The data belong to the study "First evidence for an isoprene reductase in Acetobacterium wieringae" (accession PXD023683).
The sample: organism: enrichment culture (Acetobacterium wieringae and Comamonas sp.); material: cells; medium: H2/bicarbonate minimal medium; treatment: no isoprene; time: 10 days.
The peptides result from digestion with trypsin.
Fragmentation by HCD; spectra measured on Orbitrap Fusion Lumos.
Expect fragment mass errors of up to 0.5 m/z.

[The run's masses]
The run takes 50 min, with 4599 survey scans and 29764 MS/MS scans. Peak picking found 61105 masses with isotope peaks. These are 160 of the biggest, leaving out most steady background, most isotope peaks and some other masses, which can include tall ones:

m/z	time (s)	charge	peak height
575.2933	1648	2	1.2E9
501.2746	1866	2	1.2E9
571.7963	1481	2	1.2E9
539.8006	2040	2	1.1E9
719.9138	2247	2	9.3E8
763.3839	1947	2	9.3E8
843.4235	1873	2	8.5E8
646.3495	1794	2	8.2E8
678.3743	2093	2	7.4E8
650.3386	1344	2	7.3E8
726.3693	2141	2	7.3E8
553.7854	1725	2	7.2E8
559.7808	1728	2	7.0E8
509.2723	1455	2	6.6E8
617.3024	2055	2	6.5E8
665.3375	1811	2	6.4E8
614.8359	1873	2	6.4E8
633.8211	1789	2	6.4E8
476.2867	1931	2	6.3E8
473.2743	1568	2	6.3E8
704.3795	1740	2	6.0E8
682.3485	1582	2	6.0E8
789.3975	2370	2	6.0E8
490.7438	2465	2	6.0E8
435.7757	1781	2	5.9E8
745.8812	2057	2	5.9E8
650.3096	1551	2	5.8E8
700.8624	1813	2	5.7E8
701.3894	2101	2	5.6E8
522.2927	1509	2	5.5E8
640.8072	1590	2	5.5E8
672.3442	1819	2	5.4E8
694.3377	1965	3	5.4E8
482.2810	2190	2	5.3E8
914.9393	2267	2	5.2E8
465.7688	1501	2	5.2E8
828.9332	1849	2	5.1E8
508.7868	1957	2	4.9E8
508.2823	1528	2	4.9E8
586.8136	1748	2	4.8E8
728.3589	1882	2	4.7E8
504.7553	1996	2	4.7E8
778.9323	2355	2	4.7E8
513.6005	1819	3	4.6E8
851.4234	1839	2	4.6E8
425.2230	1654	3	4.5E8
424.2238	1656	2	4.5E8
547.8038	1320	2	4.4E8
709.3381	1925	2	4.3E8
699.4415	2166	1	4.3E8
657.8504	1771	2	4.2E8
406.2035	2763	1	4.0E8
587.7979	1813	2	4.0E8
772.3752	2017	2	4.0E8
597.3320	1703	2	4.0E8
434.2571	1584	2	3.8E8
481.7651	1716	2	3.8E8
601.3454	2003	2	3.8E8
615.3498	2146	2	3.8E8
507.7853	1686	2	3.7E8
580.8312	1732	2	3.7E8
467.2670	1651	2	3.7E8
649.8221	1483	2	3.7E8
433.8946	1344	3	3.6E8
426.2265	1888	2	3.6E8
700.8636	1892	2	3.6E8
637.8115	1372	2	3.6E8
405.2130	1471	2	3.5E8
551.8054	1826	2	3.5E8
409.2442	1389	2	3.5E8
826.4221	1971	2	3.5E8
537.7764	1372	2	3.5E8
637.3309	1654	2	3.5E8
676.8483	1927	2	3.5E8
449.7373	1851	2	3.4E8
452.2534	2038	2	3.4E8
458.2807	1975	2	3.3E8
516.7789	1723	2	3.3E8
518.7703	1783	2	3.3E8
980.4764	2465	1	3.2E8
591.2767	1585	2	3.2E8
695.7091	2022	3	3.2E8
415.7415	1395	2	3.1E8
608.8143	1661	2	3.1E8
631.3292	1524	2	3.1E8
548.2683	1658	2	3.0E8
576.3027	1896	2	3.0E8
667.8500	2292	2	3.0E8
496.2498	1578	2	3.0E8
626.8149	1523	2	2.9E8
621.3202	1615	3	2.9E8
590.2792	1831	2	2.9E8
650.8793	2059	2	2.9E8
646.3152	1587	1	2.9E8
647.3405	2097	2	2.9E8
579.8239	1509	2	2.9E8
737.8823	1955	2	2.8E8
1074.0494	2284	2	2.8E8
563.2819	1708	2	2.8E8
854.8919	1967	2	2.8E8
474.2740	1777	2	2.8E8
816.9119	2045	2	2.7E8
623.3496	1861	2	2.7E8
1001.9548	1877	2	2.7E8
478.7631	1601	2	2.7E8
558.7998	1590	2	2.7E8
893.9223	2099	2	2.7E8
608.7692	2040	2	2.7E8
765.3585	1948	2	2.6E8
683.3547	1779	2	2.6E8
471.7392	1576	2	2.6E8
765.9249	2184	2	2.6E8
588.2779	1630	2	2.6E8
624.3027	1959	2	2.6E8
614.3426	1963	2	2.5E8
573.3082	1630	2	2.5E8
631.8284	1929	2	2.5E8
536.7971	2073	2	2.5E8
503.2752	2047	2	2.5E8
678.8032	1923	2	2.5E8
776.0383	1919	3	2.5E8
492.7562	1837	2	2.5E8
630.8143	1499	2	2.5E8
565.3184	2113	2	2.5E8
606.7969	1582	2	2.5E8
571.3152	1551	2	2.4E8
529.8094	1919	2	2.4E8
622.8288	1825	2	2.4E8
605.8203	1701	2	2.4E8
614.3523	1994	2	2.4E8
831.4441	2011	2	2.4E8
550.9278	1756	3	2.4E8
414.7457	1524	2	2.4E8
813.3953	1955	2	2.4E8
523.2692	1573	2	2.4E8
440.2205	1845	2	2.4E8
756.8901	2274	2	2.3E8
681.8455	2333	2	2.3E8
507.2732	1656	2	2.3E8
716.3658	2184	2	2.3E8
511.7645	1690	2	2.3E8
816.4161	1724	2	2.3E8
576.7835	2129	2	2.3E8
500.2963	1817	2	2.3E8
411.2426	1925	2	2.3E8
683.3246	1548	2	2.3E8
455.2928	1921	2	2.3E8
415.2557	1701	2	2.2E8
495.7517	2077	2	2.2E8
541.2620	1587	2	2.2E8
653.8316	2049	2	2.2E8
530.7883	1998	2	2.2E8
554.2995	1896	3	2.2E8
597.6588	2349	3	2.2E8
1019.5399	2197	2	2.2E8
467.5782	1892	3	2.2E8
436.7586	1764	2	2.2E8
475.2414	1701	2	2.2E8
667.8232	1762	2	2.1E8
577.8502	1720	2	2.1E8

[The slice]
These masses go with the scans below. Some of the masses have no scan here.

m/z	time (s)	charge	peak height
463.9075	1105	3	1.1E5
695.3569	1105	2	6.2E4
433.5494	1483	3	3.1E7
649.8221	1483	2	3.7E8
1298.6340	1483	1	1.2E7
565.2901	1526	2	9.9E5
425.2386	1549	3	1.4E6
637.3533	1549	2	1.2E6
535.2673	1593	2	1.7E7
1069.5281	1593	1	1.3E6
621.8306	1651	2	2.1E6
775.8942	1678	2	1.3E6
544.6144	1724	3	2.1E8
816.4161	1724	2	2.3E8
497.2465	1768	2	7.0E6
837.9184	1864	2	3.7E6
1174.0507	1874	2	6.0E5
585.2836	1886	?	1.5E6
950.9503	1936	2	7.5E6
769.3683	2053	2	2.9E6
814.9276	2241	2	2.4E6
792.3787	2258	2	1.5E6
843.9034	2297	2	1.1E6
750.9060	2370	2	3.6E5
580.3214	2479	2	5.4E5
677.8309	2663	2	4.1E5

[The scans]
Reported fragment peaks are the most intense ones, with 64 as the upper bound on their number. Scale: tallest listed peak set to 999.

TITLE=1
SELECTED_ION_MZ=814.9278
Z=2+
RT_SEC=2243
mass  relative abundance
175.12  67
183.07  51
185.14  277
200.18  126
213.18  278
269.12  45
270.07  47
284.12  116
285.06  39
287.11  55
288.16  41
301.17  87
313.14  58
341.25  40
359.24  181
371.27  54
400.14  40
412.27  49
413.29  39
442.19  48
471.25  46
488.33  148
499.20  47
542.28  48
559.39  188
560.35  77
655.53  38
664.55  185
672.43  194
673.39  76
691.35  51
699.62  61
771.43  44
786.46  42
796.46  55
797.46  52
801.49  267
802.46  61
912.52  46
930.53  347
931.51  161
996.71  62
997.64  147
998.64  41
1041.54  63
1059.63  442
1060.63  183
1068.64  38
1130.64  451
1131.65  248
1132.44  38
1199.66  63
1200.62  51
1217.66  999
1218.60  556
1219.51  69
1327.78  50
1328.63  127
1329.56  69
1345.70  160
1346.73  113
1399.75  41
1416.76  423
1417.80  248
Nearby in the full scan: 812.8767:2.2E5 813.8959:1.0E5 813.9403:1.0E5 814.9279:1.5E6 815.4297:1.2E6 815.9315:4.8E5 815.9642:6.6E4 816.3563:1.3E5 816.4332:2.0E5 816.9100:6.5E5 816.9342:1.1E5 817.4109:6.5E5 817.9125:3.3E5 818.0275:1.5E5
Peaks accounted for: 175.12 is y1 +R, 359.24 is y3 +AI, 488.33 is y4 +E, 559.39 is y5 +A, 672.43 is y6 +L, 801.49 is y7 +E, 930.53 is y8 +E, 1059.63 is y9 +E, 1130.64 is y10 +A, 1217.66 is y11 +S, 1345.70 is y12 +Q, 1416.76 is y13 +A, 213.18 is b2 +VL, 284.12 is b3 +A, 412.27 is b4 +Q, 499.20 is b5 +S, 341.25 is y3-18, 912.52 is y8-18, 1041.54 is y9-18, 1199.66 is y11-18, 1327.78 is y12-18, 1328.63 is y12-17, 664.55 is y12-18(2+), 1399.75 is y13-17, 185.14 is a2, 560.35 is y5+i, 802.46 is y7+i, 931.51 is y8+i, 1060.63 is y9+i, 1131.65 is y10+i, 1218.60 is y11+i, 1329.56 is y12-17+i, 1346.73 is y12+i, 1417.80 is y13+i
Interpretation: VLAQSAEEELAEAIR, 0.99

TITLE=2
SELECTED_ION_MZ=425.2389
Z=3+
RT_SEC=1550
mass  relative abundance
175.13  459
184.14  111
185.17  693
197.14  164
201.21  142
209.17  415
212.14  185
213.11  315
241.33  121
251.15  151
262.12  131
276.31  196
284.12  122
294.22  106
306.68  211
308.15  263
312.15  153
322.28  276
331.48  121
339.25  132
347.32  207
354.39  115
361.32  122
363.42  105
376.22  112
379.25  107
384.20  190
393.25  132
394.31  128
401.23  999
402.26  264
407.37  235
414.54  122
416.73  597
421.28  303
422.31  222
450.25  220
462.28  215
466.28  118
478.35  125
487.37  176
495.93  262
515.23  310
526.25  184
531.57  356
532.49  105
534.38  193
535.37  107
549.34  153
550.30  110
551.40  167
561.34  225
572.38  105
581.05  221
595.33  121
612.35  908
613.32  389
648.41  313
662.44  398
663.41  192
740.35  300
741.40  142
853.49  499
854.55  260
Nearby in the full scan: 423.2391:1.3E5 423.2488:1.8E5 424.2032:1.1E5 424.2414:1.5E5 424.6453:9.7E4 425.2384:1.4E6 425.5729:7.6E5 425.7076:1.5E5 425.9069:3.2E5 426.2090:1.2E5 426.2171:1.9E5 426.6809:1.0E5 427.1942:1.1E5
Peaks accounted for: 175.13 is y1 +R, 401.23 is y3 +PE, 515.23 is y4 +N, 612.35 is y5 +P, 306.68 is y5(2+), 740.35 is y6 +Q, 853.49 is y7 +L, 495.93 is y8(2+) +H, 531.57 is y9(2+) +A, 581.05 is y10(2+) +V, 213.11 is b2 +LV, 284.12 is b3 +A, 421.28 is b4 +H, 534.38 is b5 +L, 662.44 is b6 +Q, 384.20 is y3-17, 185.17 is a2, 393.25 is a4, 402.26 is y3+i, 613.32 is y5+i, 663.41 is b6+i, 741.40 is y6+i, 854.55 is y7+i
Interpretation: LVAHLQPNPER, 0.99

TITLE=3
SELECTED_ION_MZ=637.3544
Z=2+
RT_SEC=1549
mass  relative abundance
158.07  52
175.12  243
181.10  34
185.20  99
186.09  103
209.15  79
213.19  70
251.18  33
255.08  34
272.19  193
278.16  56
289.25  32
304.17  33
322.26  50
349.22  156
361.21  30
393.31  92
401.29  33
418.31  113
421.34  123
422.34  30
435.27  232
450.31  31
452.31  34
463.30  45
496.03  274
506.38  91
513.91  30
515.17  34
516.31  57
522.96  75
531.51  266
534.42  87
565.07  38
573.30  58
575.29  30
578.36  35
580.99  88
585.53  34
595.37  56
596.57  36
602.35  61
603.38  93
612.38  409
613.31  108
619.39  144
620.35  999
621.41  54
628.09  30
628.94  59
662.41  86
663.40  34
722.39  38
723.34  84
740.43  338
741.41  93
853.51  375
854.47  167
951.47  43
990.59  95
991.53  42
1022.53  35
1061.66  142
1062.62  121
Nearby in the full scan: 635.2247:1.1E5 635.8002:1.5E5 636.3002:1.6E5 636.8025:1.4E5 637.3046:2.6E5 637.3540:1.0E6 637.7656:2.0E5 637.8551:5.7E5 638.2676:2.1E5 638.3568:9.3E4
Same neutral mass as scan 2, in a different charge state and at about the same time. Recurring here: that scan's y3, y4, y5, y6, y7, y8(2+), y9(2+) and y10(2+).
Peaks accounted for: 175.12 is y1 +R, 304.17 is y2 +E, 401.29 is y3 +P, 515.17 is y4 +N, 612.38 is y5 +P, 740.43 is y6 +Q, 853.51 is y7 +L, 990.59 is y8 +H, 496.03 is y8(2+), 1061.66 is y9 +A, 531.51 is y9(2+), 580.99 is y10(2+) +V, 213.19 is b2 +LV, 421.34 is b4 +AH, 534.42 is b5 +L, 662.41 is b6 +Q, 158.07 is y1-17, 595.37 is y5-17, 722.39 is y6-18, 723.34 is y6-17, 418.31 is y7-18(2+), 516.31 is b5-18, 185.20 is a2, 393.31 is a4, 506.38 is a5, 422.34 is b4+i, 613.31 is y5+i, 663.40 is b6+i, 741.41 is y6+i, 854.47 is y7+i, 991.53 is y8+i, 1062.62 is y9+i
Interpretation: LVAHLQPNPER, 0.99

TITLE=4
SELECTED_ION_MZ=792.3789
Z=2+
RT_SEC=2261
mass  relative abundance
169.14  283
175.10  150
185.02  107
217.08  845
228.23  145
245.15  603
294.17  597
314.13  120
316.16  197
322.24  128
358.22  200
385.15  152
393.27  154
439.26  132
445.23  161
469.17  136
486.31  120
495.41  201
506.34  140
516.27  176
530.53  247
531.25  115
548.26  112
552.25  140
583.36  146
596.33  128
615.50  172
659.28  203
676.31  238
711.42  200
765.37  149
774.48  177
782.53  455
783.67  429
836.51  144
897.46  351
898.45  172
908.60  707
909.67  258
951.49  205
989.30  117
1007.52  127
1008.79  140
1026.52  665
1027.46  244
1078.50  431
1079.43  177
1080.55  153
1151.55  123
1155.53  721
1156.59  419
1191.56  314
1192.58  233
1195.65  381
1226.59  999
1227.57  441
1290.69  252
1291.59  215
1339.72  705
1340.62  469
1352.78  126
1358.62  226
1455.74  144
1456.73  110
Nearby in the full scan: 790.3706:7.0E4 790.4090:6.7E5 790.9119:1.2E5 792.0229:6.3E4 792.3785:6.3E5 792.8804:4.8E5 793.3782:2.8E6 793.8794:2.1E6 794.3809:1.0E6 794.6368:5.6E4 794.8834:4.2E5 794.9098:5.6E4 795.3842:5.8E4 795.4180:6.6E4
Peaks accounted for: 175.10 is y1 +R, 322.24 is y2 +F, 469.17 is y3 +F, 583.36 is y4 +N, 711.42 is y5 +Q, 782.53 is y6 +A, 897.46 is y7 +D, 1026.52 is y8 +E, 1155.53 is y9 +E, 1226.59 is y10 +A, 1339.72 is y11 +L, 245.15 is b2 +IM, 358.22 is b3 +L, 765.37 is y6-17, 217.08 is a2, 898.45 is y7+i, 1027.46 is y8+i, 1156.59 is y9+i, 1227.57 is y10+i, 1340.62 is y11+i
Interpretation: IMLAEEDAQNFFR, 0.99

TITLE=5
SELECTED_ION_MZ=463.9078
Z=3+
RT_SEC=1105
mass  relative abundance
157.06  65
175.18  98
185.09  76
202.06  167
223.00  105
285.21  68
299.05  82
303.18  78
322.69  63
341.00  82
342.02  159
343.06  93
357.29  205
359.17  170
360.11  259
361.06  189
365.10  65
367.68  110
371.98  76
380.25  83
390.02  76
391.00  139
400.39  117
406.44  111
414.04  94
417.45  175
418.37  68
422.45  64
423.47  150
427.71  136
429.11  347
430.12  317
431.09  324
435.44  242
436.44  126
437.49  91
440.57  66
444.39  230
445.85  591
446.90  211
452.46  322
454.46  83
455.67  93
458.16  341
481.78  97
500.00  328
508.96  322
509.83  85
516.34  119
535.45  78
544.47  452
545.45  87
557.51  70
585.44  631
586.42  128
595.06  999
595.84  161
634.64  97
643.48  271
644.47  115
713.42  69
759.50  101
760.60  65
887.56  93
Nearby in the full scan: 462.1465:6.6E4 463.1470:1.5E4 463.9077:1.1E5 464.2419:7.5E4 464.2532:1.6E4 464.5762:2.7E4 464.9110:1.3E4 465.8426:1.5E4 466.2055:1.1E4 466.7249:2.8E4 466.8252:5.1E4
Peaks accounted for: 175.18 is y1 +R, 417.45 is y3 +NK, 516.34 is y4 +V, 322.69 is y5(2+) +K, 759.50 is y6 +D, 380.25 is y6(2+), 887.56 is y7 +Q, 444.39 is y7(2+), 508.96 is y8(2+) +E, 595.06 is y10(2+) +TA, 202.06 is b2 +SN, 157.06 is y1-18, 185.09 is b2-17, 544.47 is y9(2+) or b10(2+), 458.16 is prec-18(3+), 418.37 is y3+i
Interpretation: SNTAEQDKVNKR, 0.99

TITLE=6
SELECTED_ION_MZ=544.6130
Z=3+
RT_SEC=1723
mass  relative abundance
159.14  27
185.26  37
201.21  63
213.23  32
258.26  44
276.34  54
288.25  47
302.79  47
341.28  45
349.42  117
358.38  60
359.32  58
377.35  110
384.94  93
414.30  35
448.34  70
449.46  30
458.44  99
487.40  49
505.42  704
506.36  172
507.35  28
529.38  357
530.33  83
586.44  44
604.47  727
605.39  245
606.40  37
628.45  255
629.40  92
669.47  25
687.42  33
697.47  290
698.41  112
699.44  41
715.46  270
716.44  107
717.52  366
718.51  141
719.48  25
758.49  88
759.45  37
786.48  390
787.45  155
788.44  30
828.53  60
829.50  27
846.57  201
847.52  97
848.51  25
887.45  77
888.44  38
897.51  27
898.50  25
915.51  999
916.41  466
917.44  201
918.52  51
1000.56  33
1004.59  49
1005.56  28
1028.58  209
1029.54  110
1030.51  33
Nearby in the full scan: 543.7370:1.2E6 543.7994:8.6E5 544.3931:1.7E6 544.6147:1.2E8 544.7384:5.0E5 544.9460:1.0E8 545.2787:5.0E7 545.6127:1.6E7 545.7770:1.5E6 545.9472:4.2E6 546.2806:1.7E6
Peaks accounted for: 276.34 is y2 +EK, 377.35 is y3 +T, 448.34 is y4 +A, 505.42 is y5 +G, 604.47 is y6 +V, 302.79 is y6(2+), 717.52 is y7 +I, 846.57 is y8 +E, 1004.59 is y10 +SA, 414.30 is b3 +RQE, 529.38 is b4 +D, 715.46 is b6 +VS, 358.38 is b6(2+), 786.48 is b7 +A, 915.51 is b8 +E, 458.44 is b8(2+), 1028.58 is b9 +I, 258.26 is y2-18, 487.40 is y5-18, 586.44 is y6-18, 828.53 is y8-18, 697.47 is b6-18, 384.94 is b7-18(2+), 897.51 is b8-18, 687.42 is a6, 628.45 is b5 or b12(2+), 506.36 is y5+i, 530.33 is b4+i, 605.39 is y6+i, 716.44 is b6+i, 718.51 is y7+i, 787.45 is b7+i, 847.52 is y8+i, 916.41 is b8+i, 1005.56 is y10+i, 1029.54 is b9+i
Interpretation: RQEDVSAEIVGATEK, 0.99

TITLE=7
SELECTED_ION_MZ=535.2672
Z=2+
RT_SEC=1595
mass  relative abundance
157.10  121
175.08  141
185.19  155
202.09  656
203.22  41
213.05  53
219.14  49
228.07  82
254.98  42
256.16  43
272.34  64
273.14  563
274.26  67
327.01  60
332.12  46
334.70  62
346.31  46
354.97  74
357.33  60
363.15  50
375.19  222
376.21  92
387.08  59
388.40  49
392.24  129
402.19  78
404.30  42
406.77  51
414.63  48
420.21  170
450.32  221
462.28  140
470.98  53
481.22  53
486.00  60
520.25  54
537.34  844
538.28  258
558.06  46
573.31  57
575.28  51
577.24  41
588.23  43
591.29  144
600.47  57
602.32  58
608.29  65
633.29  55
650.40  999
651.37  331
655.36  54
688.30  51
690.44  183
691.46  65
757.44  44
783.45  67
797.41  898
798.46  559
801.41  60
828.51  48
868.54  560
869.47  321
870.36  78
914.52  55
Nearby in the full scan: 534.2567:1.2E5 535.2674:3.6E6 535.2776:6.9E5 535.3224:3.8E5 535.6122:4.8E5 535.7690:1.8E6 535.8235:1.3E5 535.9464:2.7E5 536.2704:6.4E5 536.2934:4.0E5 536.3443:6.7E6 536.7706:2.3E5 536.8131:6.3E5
Peaks accounted for: 175.08 is y1 +R, 363.15 is y3 +ST, 450.32 is y4 +S, 537.34 is y5 +S, 650.40 is y6 +I, 797.41 is y7 +F, 868.54 is y8 +A, 202.09 is b2 +SN, 273.14 is b3 +A, 420.21 is b4 +F, 157.10 is y1-18, 520.25 is y5-17, 185.19 is b2-17, 256.16 is b3-17, 402.19 is b4-18, 602.32 is b6-18, 690.44 is b7-17, 392.24 is a4, 538.28 is y5+i, 651.37 is y6+i, 691.46 is b7-17+i, 798.46 is y7+i, 869.47 is y8+i
Interpretation: SNAFISSSTR, 0.99

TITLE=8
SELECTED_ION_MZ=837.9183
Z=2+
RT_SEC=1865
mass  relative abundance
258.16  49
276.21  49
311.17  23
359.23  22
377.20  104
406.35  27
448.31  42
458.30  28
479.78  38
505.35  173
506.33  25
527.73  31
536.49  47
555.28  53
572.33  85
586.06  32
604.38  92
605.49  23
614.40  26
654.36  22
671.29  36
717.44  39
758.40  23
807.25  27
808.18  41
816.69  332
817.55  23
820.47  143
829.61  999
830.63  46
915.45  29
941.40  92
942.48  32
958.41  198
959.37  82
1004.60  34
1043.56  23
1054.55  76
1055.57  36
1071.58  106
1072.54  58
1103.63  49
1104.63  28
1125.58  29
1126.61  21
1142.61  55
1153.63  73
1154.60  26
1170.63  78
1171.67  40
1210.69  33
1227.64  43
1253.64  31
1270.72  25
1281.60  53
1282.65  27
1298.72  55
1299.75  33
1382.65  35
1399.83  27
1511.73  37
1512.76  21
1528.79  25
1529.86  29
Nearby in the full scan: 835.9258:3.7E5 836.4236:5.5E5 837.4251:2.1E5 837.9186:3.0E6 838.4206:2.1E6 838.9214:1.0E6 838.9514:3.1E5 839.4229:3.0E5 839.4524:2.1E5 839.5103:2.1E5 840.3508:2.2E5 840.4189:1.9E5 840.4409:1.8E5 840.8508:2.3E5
Compared with scan 6, this peptide measures about 43.00 Da heavier. Recurring here: scan 6's y2, y3, y4, y5, y6, y7 and y10. Moved by the same mass: that scan's b4 to 572.33, b6 to 758.40, b8 to 958.41, b9 to 1071.58.
Peaks accounted for: 276.21 is y2 +EK, 377.20 is y3 +T, 448.31 is y4 +A, 505.35 is y5 +G, 604.38 is y6 +V, 717.44 is y7 +I, 1004.60 is y10 +SAE, 1103.63 is y11 +V, 572.33 is b4, 671.29 is b5 +V, 758.40 is b6 +S, 958.41 is b8 +AE, 1071.58 is b9 +I, 1170.63 is b10 +V, 1227.64 is b11 +G, 1298.72 is b12 +A, 1399.83 is b13 +T, 1528.79 is b14 +E, 258.16 is y2-18, 311.17 is b2-17, 555.28 is b4-17, 654.36 is b5-17, 941.40 is b8-17, 1054.55 is b9-17, 1153.63 is b10-17, 1210.69 is b11-17, 1281.60 is b12-17, 1382.65 is b13-17, 1511.73 is b14-17, 1043.56 is a9, 1142.61 is a10, 1270.72 is a12, 506.33 is y5+i, 605.49 is y6+i, 942.48 is b8-17+i, 959.37 is b8+i, 1055.57 is b9-17+i, 1072.54 is b9+i, 1104.63 is y11+i, 1154.60 is b10-17+i, 1171.67 is b10+i, 1282.65 is b12-17+i, 1299.75 is b12+i, 1512.76 is b14-17+i, 1529.86 is b14+i
Interpretation: (carb)-RQEDVSAEIVGATEK, 0.85

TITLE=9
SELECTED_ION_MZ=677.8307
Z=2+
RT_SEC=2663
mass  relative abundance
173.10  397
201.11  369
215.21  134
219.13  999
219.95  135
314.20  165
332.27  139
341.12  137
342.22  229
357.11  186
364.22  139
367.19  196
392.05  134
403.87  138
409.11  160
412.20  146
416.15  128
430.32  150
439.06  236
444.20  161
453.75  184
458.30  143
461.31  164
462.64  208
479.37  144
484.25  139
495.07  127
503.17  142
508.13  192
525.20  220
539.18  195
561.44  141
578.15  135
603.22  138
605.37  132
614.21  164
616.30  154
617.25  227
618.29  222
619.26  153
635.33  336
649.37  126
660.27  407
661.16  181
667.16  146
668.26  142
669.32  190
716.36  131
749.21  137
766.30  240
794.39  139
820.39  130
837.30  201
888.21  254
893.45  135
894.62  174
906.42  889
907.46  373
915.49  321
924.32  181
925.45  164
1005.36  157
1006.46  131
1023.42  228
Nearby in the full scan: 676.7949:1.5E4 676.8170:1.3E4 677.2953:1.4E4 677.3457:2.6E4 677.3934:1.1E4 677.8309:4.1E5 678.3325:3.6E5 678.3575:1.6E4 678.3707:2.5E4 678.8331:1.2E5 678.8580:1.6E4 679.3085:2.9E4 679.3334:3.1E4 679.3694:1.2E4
Peaks accounted for: 219.13 is y2 +SI, 332.27 is y3 +L, 357.11 is b3 +QDI, 635.33 is b5 +YD, 766.30 is b6 +M, 837.30 is b7 +A, 924.32 is b8 +S, 1023.42 is b9 +V, 201.11 is y2-18, 314.20 is y3-18, 503.17 is b4-17, 617.25 is b5-18, 749.21 is b6-17, 906.42 is b8-18, 1005.36 is b9-18, 907.46 is b8-18+i
Interpretation: QDIYDMASVLSI, 0.99

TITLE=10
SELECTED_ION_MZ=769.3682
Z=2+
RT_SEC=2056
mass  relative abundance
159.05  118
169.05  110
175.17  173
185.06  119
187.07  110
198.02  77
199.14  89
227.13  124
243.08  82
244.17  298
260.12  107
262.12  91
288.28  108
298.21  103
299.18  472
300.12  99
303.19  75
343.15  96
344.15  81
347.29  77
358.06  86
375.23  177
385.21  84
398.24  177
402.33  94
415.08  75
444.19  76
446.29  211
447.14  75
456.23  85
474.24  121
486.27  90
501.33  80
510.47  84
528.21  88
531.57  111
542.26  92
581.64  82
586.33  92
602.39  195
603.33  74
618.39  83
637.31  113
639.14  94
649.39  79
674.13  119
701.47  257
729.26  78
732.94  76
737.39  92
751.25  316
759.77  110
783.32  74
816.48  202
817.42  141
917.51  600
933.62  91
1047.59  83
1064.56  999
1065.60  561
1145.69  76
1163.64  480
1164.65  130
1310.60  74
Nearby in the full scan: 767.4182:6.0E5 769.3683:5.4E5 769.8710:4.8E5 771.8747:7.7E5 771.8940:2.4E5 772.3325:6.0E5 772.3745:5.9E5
Peaks accounted for: 175.17 is y1 +R, 303.19 is y2 +Q, 402.33 is y3 +V, 602.39 is y5 +AE, 701.47 is y6 +V, 816.48 is y7 +D, 917.51 is y8 +T, 1064.56 is y9 +F, 1163.64 is y10 +V, 187.07 is b2 +GE, 244.17 is b3 +G, 375.23 is b4 +M, 474.24 is b5 +V, 385.21 is y3-17, 1047.59 is y9-17, 1145.69 is y10-18, 169.05 is b2-18, 227.13 is b3-17, 456.23 is b5-18, 159.05 is a2, 347.29 is a4, 446.29 is a5, 1065.60 is y9+i, 1164.65 is y10+i
Interpretation: GEGMVFTDVAEVQR, 0.99

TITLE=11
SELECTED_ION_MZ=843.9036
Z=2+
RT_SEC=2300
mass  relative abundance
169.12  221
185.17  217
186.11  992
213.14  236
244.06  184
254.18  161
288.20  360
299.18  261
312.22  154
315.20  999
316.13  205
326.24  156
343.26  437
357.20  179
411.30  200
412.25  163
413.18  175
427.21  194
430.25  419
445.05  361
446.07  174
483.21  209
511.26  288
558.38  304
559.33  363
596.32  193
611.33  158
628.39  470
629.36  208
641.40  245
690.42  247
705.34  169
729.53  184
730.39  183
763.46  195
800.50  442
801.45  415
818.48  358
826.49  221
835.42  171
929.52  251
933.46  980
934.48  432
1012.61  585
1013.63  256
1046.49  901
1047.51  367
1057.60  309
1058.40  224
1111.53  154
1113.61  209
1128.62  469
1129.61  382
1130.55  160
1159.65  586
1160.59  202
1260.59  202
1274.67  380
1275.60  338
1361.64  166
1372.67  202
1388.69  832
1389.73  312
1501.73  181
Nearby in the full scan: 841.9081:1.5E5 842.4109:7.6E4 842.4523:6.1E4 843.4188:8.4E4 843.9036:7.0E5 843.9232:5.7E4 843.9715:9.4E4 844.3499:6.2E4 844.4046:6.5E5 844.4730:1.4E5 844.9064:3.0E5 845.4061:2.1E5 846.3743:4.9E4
Peaks accounted for: 315.20 is y3 +PAK, 430.25 is y4 +D, 559.33 is y5 +E, 690.42 is y6 +M, 818.48 is y7 +Q, 933.46 is y8 +D, 1046.49 is y9 +L, 1159.65 is y10 +L, 1274.67 is y11 +D, 1388.69 is y12 +N, 1501.73 is y13 +I, 186.11 is b2 +AN, 299.18 is b3 +I, 413.18 is b4 +N, 641.40 is b6 +DL, 1128.62 is b10, 1372.67 is b12 +ED, 169.12 is b2-17, 511.26 is b5-17, 1111.53 is b10-17, 934.48 is y8+i, 1047.51 is y9+i, 1129.61 is b10+i, 1160.59 is y10+i, 1275.60 is y11+i, 1389.73 is y12+i
Interpretation: ANINDLLDQMEDPAK, 0.99

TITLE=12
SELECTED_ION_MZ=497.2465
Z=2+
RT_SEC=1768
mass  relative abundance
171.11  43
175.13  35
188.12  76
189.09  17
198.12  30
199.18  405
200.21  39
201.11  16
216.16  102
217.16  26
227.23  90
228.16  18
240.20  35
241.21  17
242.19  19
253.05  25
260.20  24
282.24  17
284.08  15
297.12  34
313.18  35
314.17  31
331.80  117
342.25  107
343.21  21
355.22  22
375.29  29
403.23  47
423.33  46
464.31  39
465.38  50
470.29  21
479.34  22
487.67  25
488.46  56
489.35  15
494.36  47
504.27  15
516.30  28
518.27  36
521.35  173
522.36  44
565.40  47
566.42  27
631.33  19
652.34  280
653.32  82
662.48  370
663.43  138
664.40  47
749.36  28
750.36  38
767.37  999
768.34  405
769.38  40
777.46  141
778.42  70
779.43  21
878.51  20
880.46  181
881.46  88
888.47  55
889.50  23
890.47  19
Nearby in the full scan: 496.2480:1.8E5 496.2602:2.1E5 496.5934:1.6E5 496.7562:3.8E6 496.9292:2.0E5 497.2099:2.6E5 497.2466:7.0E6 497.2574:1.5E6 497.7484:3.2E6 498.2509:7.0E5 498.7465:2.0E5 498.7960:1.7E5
Peaks accounted for: 175.13 is y1 +R, 464.31 is y4 +GTM, 521.35 is y5 +G, 652.34 is y6 +M, 767.37 is y7 +D, 880.46 is y8 +I, 227.23 is b2 +II, 342.25 is b3 +D, 749.36 is y7-18, 750.36 is y7-17, 199.18 is a2, 522.36 is y5+i, 653.32 is y6+i, 768.34 is y7+i, 881.46 is y8+i
Interpretation: IIDMGGTMR, 0.99

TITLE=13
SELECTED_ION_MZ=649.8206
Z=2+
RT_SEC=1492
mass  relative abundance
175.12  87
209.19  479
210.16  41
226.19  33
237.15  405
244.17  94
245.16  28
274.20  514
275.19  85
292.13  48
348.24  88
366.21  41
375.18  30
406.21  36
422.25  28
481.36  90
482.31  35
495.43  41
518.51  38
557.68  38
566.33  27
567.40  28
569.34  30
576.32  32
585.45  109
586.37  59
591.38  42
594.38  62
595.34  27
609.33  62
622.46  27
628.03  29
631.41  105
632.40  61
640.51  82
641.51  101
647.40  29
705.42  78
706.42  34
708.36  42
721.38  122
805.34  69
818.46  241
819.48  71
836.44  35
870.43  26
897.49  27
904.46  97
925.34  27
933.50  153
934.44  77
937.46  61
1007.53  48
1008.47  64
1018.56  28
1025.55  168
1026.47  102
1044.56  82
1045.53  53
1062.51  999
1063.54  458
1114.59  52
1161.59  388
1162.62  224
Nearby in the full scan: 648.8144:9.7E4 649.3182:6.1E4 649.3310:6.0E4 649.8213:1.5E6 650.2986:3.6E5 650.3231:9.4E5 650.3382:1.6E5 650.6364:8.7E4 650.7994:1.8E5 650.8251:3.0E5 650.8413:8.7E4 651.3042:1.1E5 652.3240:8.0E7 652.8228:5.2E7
Peaks accounted for: 175.12 is y1 +R, 274.20 is y2 +V, 591.38 is y5 +TTD, 705.42 is y6 +N, 818.46 is y7 +L, 933.50 is y8 +D, 1062.51 is y9 +E, 1161.59 is y10 +V, 237.15 is b2 +HV, 366.21 is b3 +E, 481.36 is b4 +D, 594.38 is b5 +L, 708.36 is b6 +N, 1025.55 is b9 +TTD, 1044.56 is y9-18, 348.24 is b3-18, 576.32 is b5-18, 1007.53 is b9-18, 1008.47 is b9-17, 209.19 is a2, 566.33 is a5, 482.31 is b4+i, 595.34 is b5+i, 706.42 is y6+i, 819.48 is y7+i, 934.44 is y8+i, 1026.47 is b9+i, 1063.54 is y9+i, 1162.62 is y10+i
Interpretation: HVEDLNTTDVR, 0.99

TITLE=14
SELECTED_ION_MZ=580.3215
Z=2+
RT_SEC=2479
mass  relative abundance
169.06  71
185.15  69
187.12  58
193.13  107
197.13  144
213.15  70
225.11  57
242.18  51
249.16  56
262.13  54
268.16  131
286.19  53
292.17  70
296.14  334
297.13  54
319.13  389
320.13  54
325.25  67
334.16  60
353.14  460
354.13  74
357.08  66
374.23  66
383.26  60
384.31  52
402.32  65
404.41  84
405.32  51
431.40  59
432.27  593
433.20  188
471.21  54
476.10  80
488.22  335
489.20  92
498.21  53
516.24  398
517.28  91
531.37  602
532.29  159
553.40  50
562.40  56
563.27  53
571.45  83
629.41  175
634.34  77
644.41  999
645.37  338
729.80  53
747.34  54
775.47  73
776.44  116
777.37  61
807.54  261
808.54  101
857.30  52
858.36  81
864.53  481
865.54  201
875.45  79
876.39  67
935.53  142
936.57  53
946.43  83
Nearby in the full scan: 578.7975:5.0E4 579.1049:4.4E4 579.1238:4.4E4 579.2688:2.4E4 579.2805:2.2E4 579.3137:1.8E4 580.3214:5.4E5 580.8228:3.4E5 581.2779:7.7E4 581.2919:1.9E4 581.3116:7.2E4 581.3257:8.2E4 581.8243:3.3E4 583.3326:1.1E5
Peaks accounted for: 262.13 is y2 +DK, 319.13 is y3 +G, 432.27 is y4 +L, 531.37 is y5 +V, 644.41 is y6 +L, 807.54 is y7 +Y, 404.41 is y7(2+), 864.53 is y8 +G, 935.53 is y9 +A, 225.11 is b2 +(pyro)-QL, 296.14 is b3 +A, 353.14 is b4 +G, 516.24 is b5 +Y, 629.41 is b6 +L, 498.21 is b5-18, 197.13 is a2, 268.16 is a3, 325.25 is a4, 571.45 is prec-18(2+), 354.13 is b4+i, 433.20 is y4+i, 517.28 is b5+i, 532.29 is y5+i, 645.37 is y6+i, 808.54 is y7+i, 865.54 is y8+i, 936.57 is y9+i
Interpretation: (pyro)-QLAGYLVLGDK, 0.99

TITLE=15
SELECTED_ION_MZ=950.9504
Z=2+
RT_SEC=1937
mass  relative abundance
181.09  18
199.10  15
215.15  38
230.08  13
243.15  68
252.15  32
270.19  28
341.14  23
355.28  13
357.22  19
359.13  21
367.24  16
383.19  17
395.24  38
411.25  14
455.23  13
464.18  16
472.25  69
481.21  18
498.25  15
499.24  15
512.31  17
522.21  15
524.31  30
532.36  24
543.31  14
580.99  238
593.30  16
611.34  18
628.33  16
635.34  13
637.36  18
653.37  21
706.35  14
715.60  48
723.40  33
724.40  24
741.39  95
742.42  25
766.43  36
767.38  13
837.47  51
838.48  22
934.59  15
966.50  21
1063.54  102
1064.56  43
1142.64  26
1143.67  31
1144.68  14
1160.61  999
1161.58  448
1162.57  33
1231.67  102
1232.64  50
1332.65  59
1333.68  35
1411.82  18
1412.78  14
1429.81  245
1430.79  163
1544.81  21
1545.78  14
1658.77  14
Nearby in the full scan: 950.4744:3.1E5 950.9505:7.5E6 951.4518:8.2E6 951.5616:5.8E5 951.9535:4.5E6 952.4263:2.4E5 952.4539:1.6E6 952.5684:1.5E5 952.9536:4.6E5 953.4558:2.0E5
Peaks accounted for: 395.24 is y3 +YGR, 524.31 is y4 +E, 766.43 is y6 +LE, 837.47 is y7 +A, 966.50 is y8 +E, 1063.54 is y9 +P, 532.36 is y9(2+), 1160.61 is y10 +P, 580.99 is y10(2+), 1231.67 is y11 +A, 1332.65 is y12 +T, 1429.81 is y13 +P, 715.60 is y13(2+), 1544.81 is y14 +D, 243.15 is b2 +LE, 357.22 is b3 +N, 472.25 is b4 +D, 741.39 is b7 +PTA, 838.48 is b8 +P, 1064.56 is b10 +PE, 1142.64 is y10-18, 1143.67 is y10-17, 455.23 is b4-17, 723.40 is b7-18, 742.42 is b7+i, 767.38 is y6+i, 1144.68 is y10-17+i, 1161.58 is y10+i, 1232.64 is y11+i, 1333.68 is y12+i, 1430.79 is y13+i, 1545.78 is y14+i
Interpretation: LENDPTAPPEALEEYGR, 0.99

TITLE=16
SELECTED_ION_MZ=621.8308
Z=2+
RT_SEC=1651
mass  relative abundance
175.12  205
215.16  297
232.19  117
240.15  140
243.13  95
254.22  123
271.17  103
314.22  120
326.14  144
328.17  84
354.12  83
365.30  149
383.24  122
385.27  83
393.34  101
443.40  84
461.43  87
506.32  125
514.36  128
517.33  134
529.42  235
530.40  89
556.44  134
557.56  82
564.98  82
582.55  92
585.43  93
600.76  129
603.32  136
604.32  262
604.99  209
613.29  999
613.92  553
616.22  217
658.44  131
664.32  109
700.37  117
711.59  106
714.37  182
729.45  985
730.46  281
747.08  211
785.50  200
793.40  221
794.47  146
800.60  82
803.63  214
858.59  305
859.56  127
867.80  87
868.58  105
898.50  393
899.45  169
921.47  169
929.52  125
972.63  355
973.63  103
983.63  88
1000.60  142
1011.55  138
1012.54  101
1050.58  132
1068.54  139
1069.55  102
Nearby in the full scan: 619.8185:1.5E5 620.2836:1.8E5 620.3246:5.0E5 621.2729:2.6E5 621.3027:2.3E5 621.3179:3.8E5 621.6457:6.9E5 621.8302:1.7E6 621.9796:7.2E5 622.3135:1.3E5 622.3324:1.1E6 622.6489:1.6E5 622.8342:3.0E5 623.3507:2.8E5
Peaks accounted for: 175.12 is y1 +R, 232.19 is y2 +G, 529.42 is y5 +ALI, 658.44 is y6 +E, 729.45 is y7 +A, 365.30 is y7(2+), 858.59 is y8 +E, 972.63 is y9 +N, 564.98 is y10(2+) +R, 271.17 is b2 +NR, 385.27 is b3 +N, 514.36 is b4 +E, 585.43 is b5 +A, 714.37 is b6 +E, 785.50 is b7 +A, 898.50 is b8 +L, 1011.55 is b9 +I, 1068.54 is b10 +G, 215.16 is y2-17, 254.22 is b2-17, 1050.58 is b10-18, 243.13 is a2, 983.63 is a9, 613.29 is prec-18(2+), 530.40 is y5+i, 730.46 is y7+i, 859.56 is y8+i, 899.45 is b8+i, 973.63 is y9+i, 1012.54 is b9+i, 1069.55 is b10+i
Interpretation: NRNEAEALIGR, 0.99

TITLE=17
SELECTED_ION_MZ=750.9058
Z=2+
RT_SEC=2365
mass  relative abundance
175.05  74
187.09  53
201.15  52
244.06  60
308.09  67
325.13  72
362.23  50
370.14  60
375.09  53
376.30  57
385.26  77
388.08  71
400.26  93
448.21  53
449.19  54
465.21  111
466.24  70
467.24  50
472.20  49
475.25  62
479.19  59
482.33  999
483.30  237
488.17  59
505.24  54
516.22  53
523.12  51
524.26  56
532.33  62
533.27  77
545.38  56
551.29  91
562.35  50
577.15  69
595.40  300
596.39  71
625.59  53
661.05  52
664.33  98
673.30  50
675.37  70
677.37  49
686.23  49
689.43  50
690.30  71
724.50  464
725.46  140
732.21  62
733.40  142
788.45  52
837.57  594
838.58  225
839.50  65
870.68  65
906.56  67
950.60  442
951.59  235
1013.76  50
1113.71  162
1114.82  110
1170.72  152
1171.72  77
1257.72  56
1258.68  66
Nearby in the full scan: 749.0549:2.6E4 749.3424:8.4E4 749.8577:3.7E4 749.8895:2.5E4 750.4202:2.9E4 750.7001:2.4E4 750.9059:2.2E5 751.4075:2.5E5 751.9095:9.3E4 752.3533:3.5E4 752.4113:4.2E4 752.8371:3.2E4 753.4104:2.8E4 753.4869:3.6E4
Peaks accounted for: 175.05 is y1 +R, 385.26 is y3 +PL, 482.33 is y4 +P, 595.40 is y5 +I, 724.50 is y6 +E, 837.57 is y7 +L, 950.60 is y8 +L, 1113.71 is y9 +Y, 1170.72 is y10 +G, 1257.72 is y11 +S, 244.06 is b3 +GAD, 388.08 is b5 +SG, 551.29 is b6 +Y, 664.33 is b7 +L, 906.56 is b9 +LE, 465.21 is y4-17, 370.14 is b5-18, 533.27 is b6-18, 483.30 is y4+i, 596.39 is y5+i, 725.46 is y6+i, 838.58 is y7+i, 951.59 is y8+i, 1114.82 is y9+i, 1171.72 is y10+i
Interpretation: GADSGYLLEIPPLR, 0.99

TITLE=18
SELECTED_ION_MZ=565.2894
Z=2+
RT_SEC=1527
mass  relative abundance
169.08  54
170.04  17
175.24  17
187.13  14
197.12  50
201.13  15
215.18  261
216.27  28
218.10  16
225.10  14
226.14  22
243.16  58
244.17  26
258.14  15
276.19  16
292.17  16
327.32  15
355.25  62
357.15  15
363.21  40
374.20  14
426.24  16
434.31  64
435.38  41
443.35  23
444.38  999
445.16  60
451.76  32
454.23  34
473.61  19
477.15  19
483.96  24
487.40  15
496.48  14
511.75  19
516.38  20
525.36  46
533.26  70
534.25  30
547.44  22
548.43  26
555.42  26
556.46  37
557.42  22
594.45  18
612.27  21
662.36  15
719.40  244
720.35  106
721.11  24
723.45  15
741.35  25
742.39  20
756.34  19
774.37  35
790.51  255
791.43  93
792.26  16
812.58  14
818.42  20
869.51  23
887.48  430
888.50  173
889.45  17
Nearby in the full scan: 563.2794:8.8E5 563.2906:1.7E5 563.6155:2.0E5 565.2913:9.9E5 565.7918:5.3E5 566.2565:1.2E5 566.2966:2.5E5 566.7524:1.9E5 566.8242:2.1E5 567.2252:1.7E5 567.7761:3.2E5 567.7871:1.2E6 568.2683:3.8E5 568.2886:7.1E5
Peaks accounted for: 363.21 is y3 +SEK, 434.31 is y4 +A, 533.26 is y5 +V, 719.40 is y7 +GE, 790.51 is y8 +A, 887.48 is y9 +P, 444.38 is y9(2+), 243.16 is b2 +EI, 869.51 is y9-18, 215.18 is a2, 556.46 is prec-18(2+), 534.25 is y5+i, 720.35 is y7+i, 791.43 is y8+i, 888.50 is y9+i
Interpretation: EIPAGEVASEK, 0.99

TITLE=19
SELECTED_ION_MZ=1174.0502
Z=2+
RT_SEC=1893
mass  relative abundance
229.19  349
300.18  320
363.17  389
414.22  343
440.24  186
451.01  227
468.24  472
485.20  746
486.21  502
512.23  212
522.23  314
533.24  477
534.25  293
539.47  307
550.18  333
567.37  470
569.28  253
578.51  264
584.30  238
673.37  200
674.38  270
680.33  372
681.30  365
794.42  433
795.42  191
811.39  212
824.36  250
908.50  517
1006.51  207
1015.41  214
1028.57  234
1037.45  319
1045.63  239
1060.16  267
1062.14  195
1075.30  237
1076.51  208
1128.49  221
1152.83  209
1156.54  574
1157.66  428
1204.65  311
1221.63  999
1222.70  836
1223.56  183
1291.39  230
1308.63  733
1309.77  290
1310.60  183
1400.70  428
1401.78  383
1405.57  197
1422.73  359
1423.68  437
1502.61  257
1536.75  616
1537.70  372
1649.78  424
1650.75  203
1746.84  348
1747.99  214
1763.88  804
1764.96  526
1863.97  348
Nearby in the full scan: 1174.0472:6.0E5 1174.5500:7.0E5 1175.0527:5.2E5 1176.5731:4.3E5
Peaks accounted for: 363.17 is y3 +TDK, 533.24 is y5 +GL, 680.33 is y6 +F, 794.42 is y7 +N, 908.50 is y8 +N, 1037.45 is y9 +E, 1221.63 is y11 +PS, 1308.63 is y12 +S, 1422.73 is y13 +N, 1536.75 is y14 +N, 1649.78 is y15 +L, 1763.88 is y16 +N, 1060.16 is y20(2+), 229.19 is b2 +NN, 300.18 is b3 +A, 414.22 is b4 +N, 485.20 is b5 +A, 584.30 is b6 +V, 811.39 is b8 +NL, 1405.57 is y13-17, 468.24 is b5-17, 567.37 is b6-17, 795.42 is y7+i, 1222.70 is y11+i, 1309.77 is y12+i, 1537.70 is y14+i, 1764.96 is y16+i
Interpretation: NNANAVNLNNSPSENNFGLTDK, 0.99

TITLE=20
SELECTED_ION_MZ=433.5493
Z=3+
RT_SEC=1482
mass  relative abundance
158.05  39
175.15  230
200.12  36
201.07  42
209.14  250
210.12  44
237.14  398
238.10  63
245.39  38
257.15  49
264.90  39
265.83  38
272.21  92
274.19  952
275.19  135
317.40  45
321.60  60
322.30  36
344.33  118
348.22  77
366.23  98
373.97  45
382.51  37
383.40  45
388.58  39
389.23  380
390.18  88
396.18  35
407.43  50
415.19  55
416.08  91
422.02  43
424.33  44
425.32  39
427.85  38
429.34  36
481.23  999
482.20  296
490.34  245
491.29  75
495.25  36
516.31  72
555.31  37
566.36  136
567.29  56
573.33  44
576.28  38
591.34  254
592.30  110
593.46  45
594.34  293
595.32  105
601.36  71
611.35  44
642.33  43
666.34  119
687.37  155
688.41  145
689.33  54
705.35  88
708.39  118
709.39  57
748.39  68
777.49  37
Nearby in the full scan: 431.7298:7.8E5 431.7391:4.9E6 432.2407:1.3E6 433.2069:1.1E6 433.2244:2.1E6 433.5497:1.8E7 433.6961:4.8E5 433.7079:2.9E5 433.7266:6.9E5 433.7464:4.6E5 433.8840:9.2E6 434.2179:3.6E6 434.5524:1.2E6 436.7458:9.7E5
Same neutral mass as scan 13, at another charge and at about the same time. The peaks in common include that scan's b3, b4, b5, b6, y1, y2, y5 and y6.
Peaks accounted for: 175.15 is y1 +R, 274.19 is y2 +V, 389.23 is y3 +D, 490.34 is y4 +T, 591.34 is y5 +T, 705.35 is y6 +N, 237.14 is b2 +HV, 366.23 is b3 +E, 481.23 is b4 +D, 594.34 is b5 +L, 708.39 is b6 +N, 257.15 is y2-17, 687.37 is y6-18, 344.33 is y6-18(2+), 348.22 is b3-18, 576.28 is b5-18, 209.14 is a2, 390.18 is y3+i, 482.20 is b4+i, 491.29 is y4+i, 592.30 is y5+i, 595.32 is b5+i, 709.39 is b6+i
Interpretation: HVEDLNTTDVR, 0.99

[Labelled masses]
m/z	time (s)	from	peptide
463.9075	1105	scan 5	SNTAEQDKVNKR
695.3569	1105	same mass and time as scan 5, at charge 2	SNTAEQDKVNKR
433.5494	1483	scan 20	HVEDLNTTDVR
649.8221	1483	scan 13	HVEDLNTTDVR
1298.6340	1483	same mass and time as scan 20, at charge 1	HVEDLNTTDVR
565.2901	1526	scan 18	EIPAGEVASEK
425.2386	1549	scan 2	LVAHLQPNPER
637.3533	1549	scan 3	LVAHLQPNPER
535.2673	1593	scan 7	SNAFISSSTR
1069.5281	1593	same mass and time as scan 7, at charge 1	SNAFISSSTR
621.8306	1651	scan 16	NRNEAEALIGR
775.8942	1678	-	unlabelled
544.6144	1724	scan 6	RQEDVSAEIVGATEK
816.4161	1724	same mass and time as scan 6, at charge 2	RQEDVSAEIVGATEK
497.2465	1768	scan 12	IIDMGGTMR
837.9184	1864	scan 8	(carb)-RQEDVSAEIVGATEK
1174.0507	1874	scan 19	NNANAVNLNNSPSENNFGLTDK
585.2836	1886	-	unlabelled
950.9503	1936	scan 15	LENDPTAPPEALEEYGR
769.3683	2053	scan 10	GEGMVFTDVAEVQR
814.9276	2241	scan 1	VLAQSAEEELAEAIR
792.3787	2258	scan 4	IMLAEEDAQNFFR
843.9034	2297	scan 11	ANINDLLDQMEDPAK
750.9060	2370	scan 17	GADSGYLLEIPPLR
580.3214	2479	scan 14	(pyro)-QLAGYLVLGDK
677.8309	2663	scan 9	QDIYDMASVLSI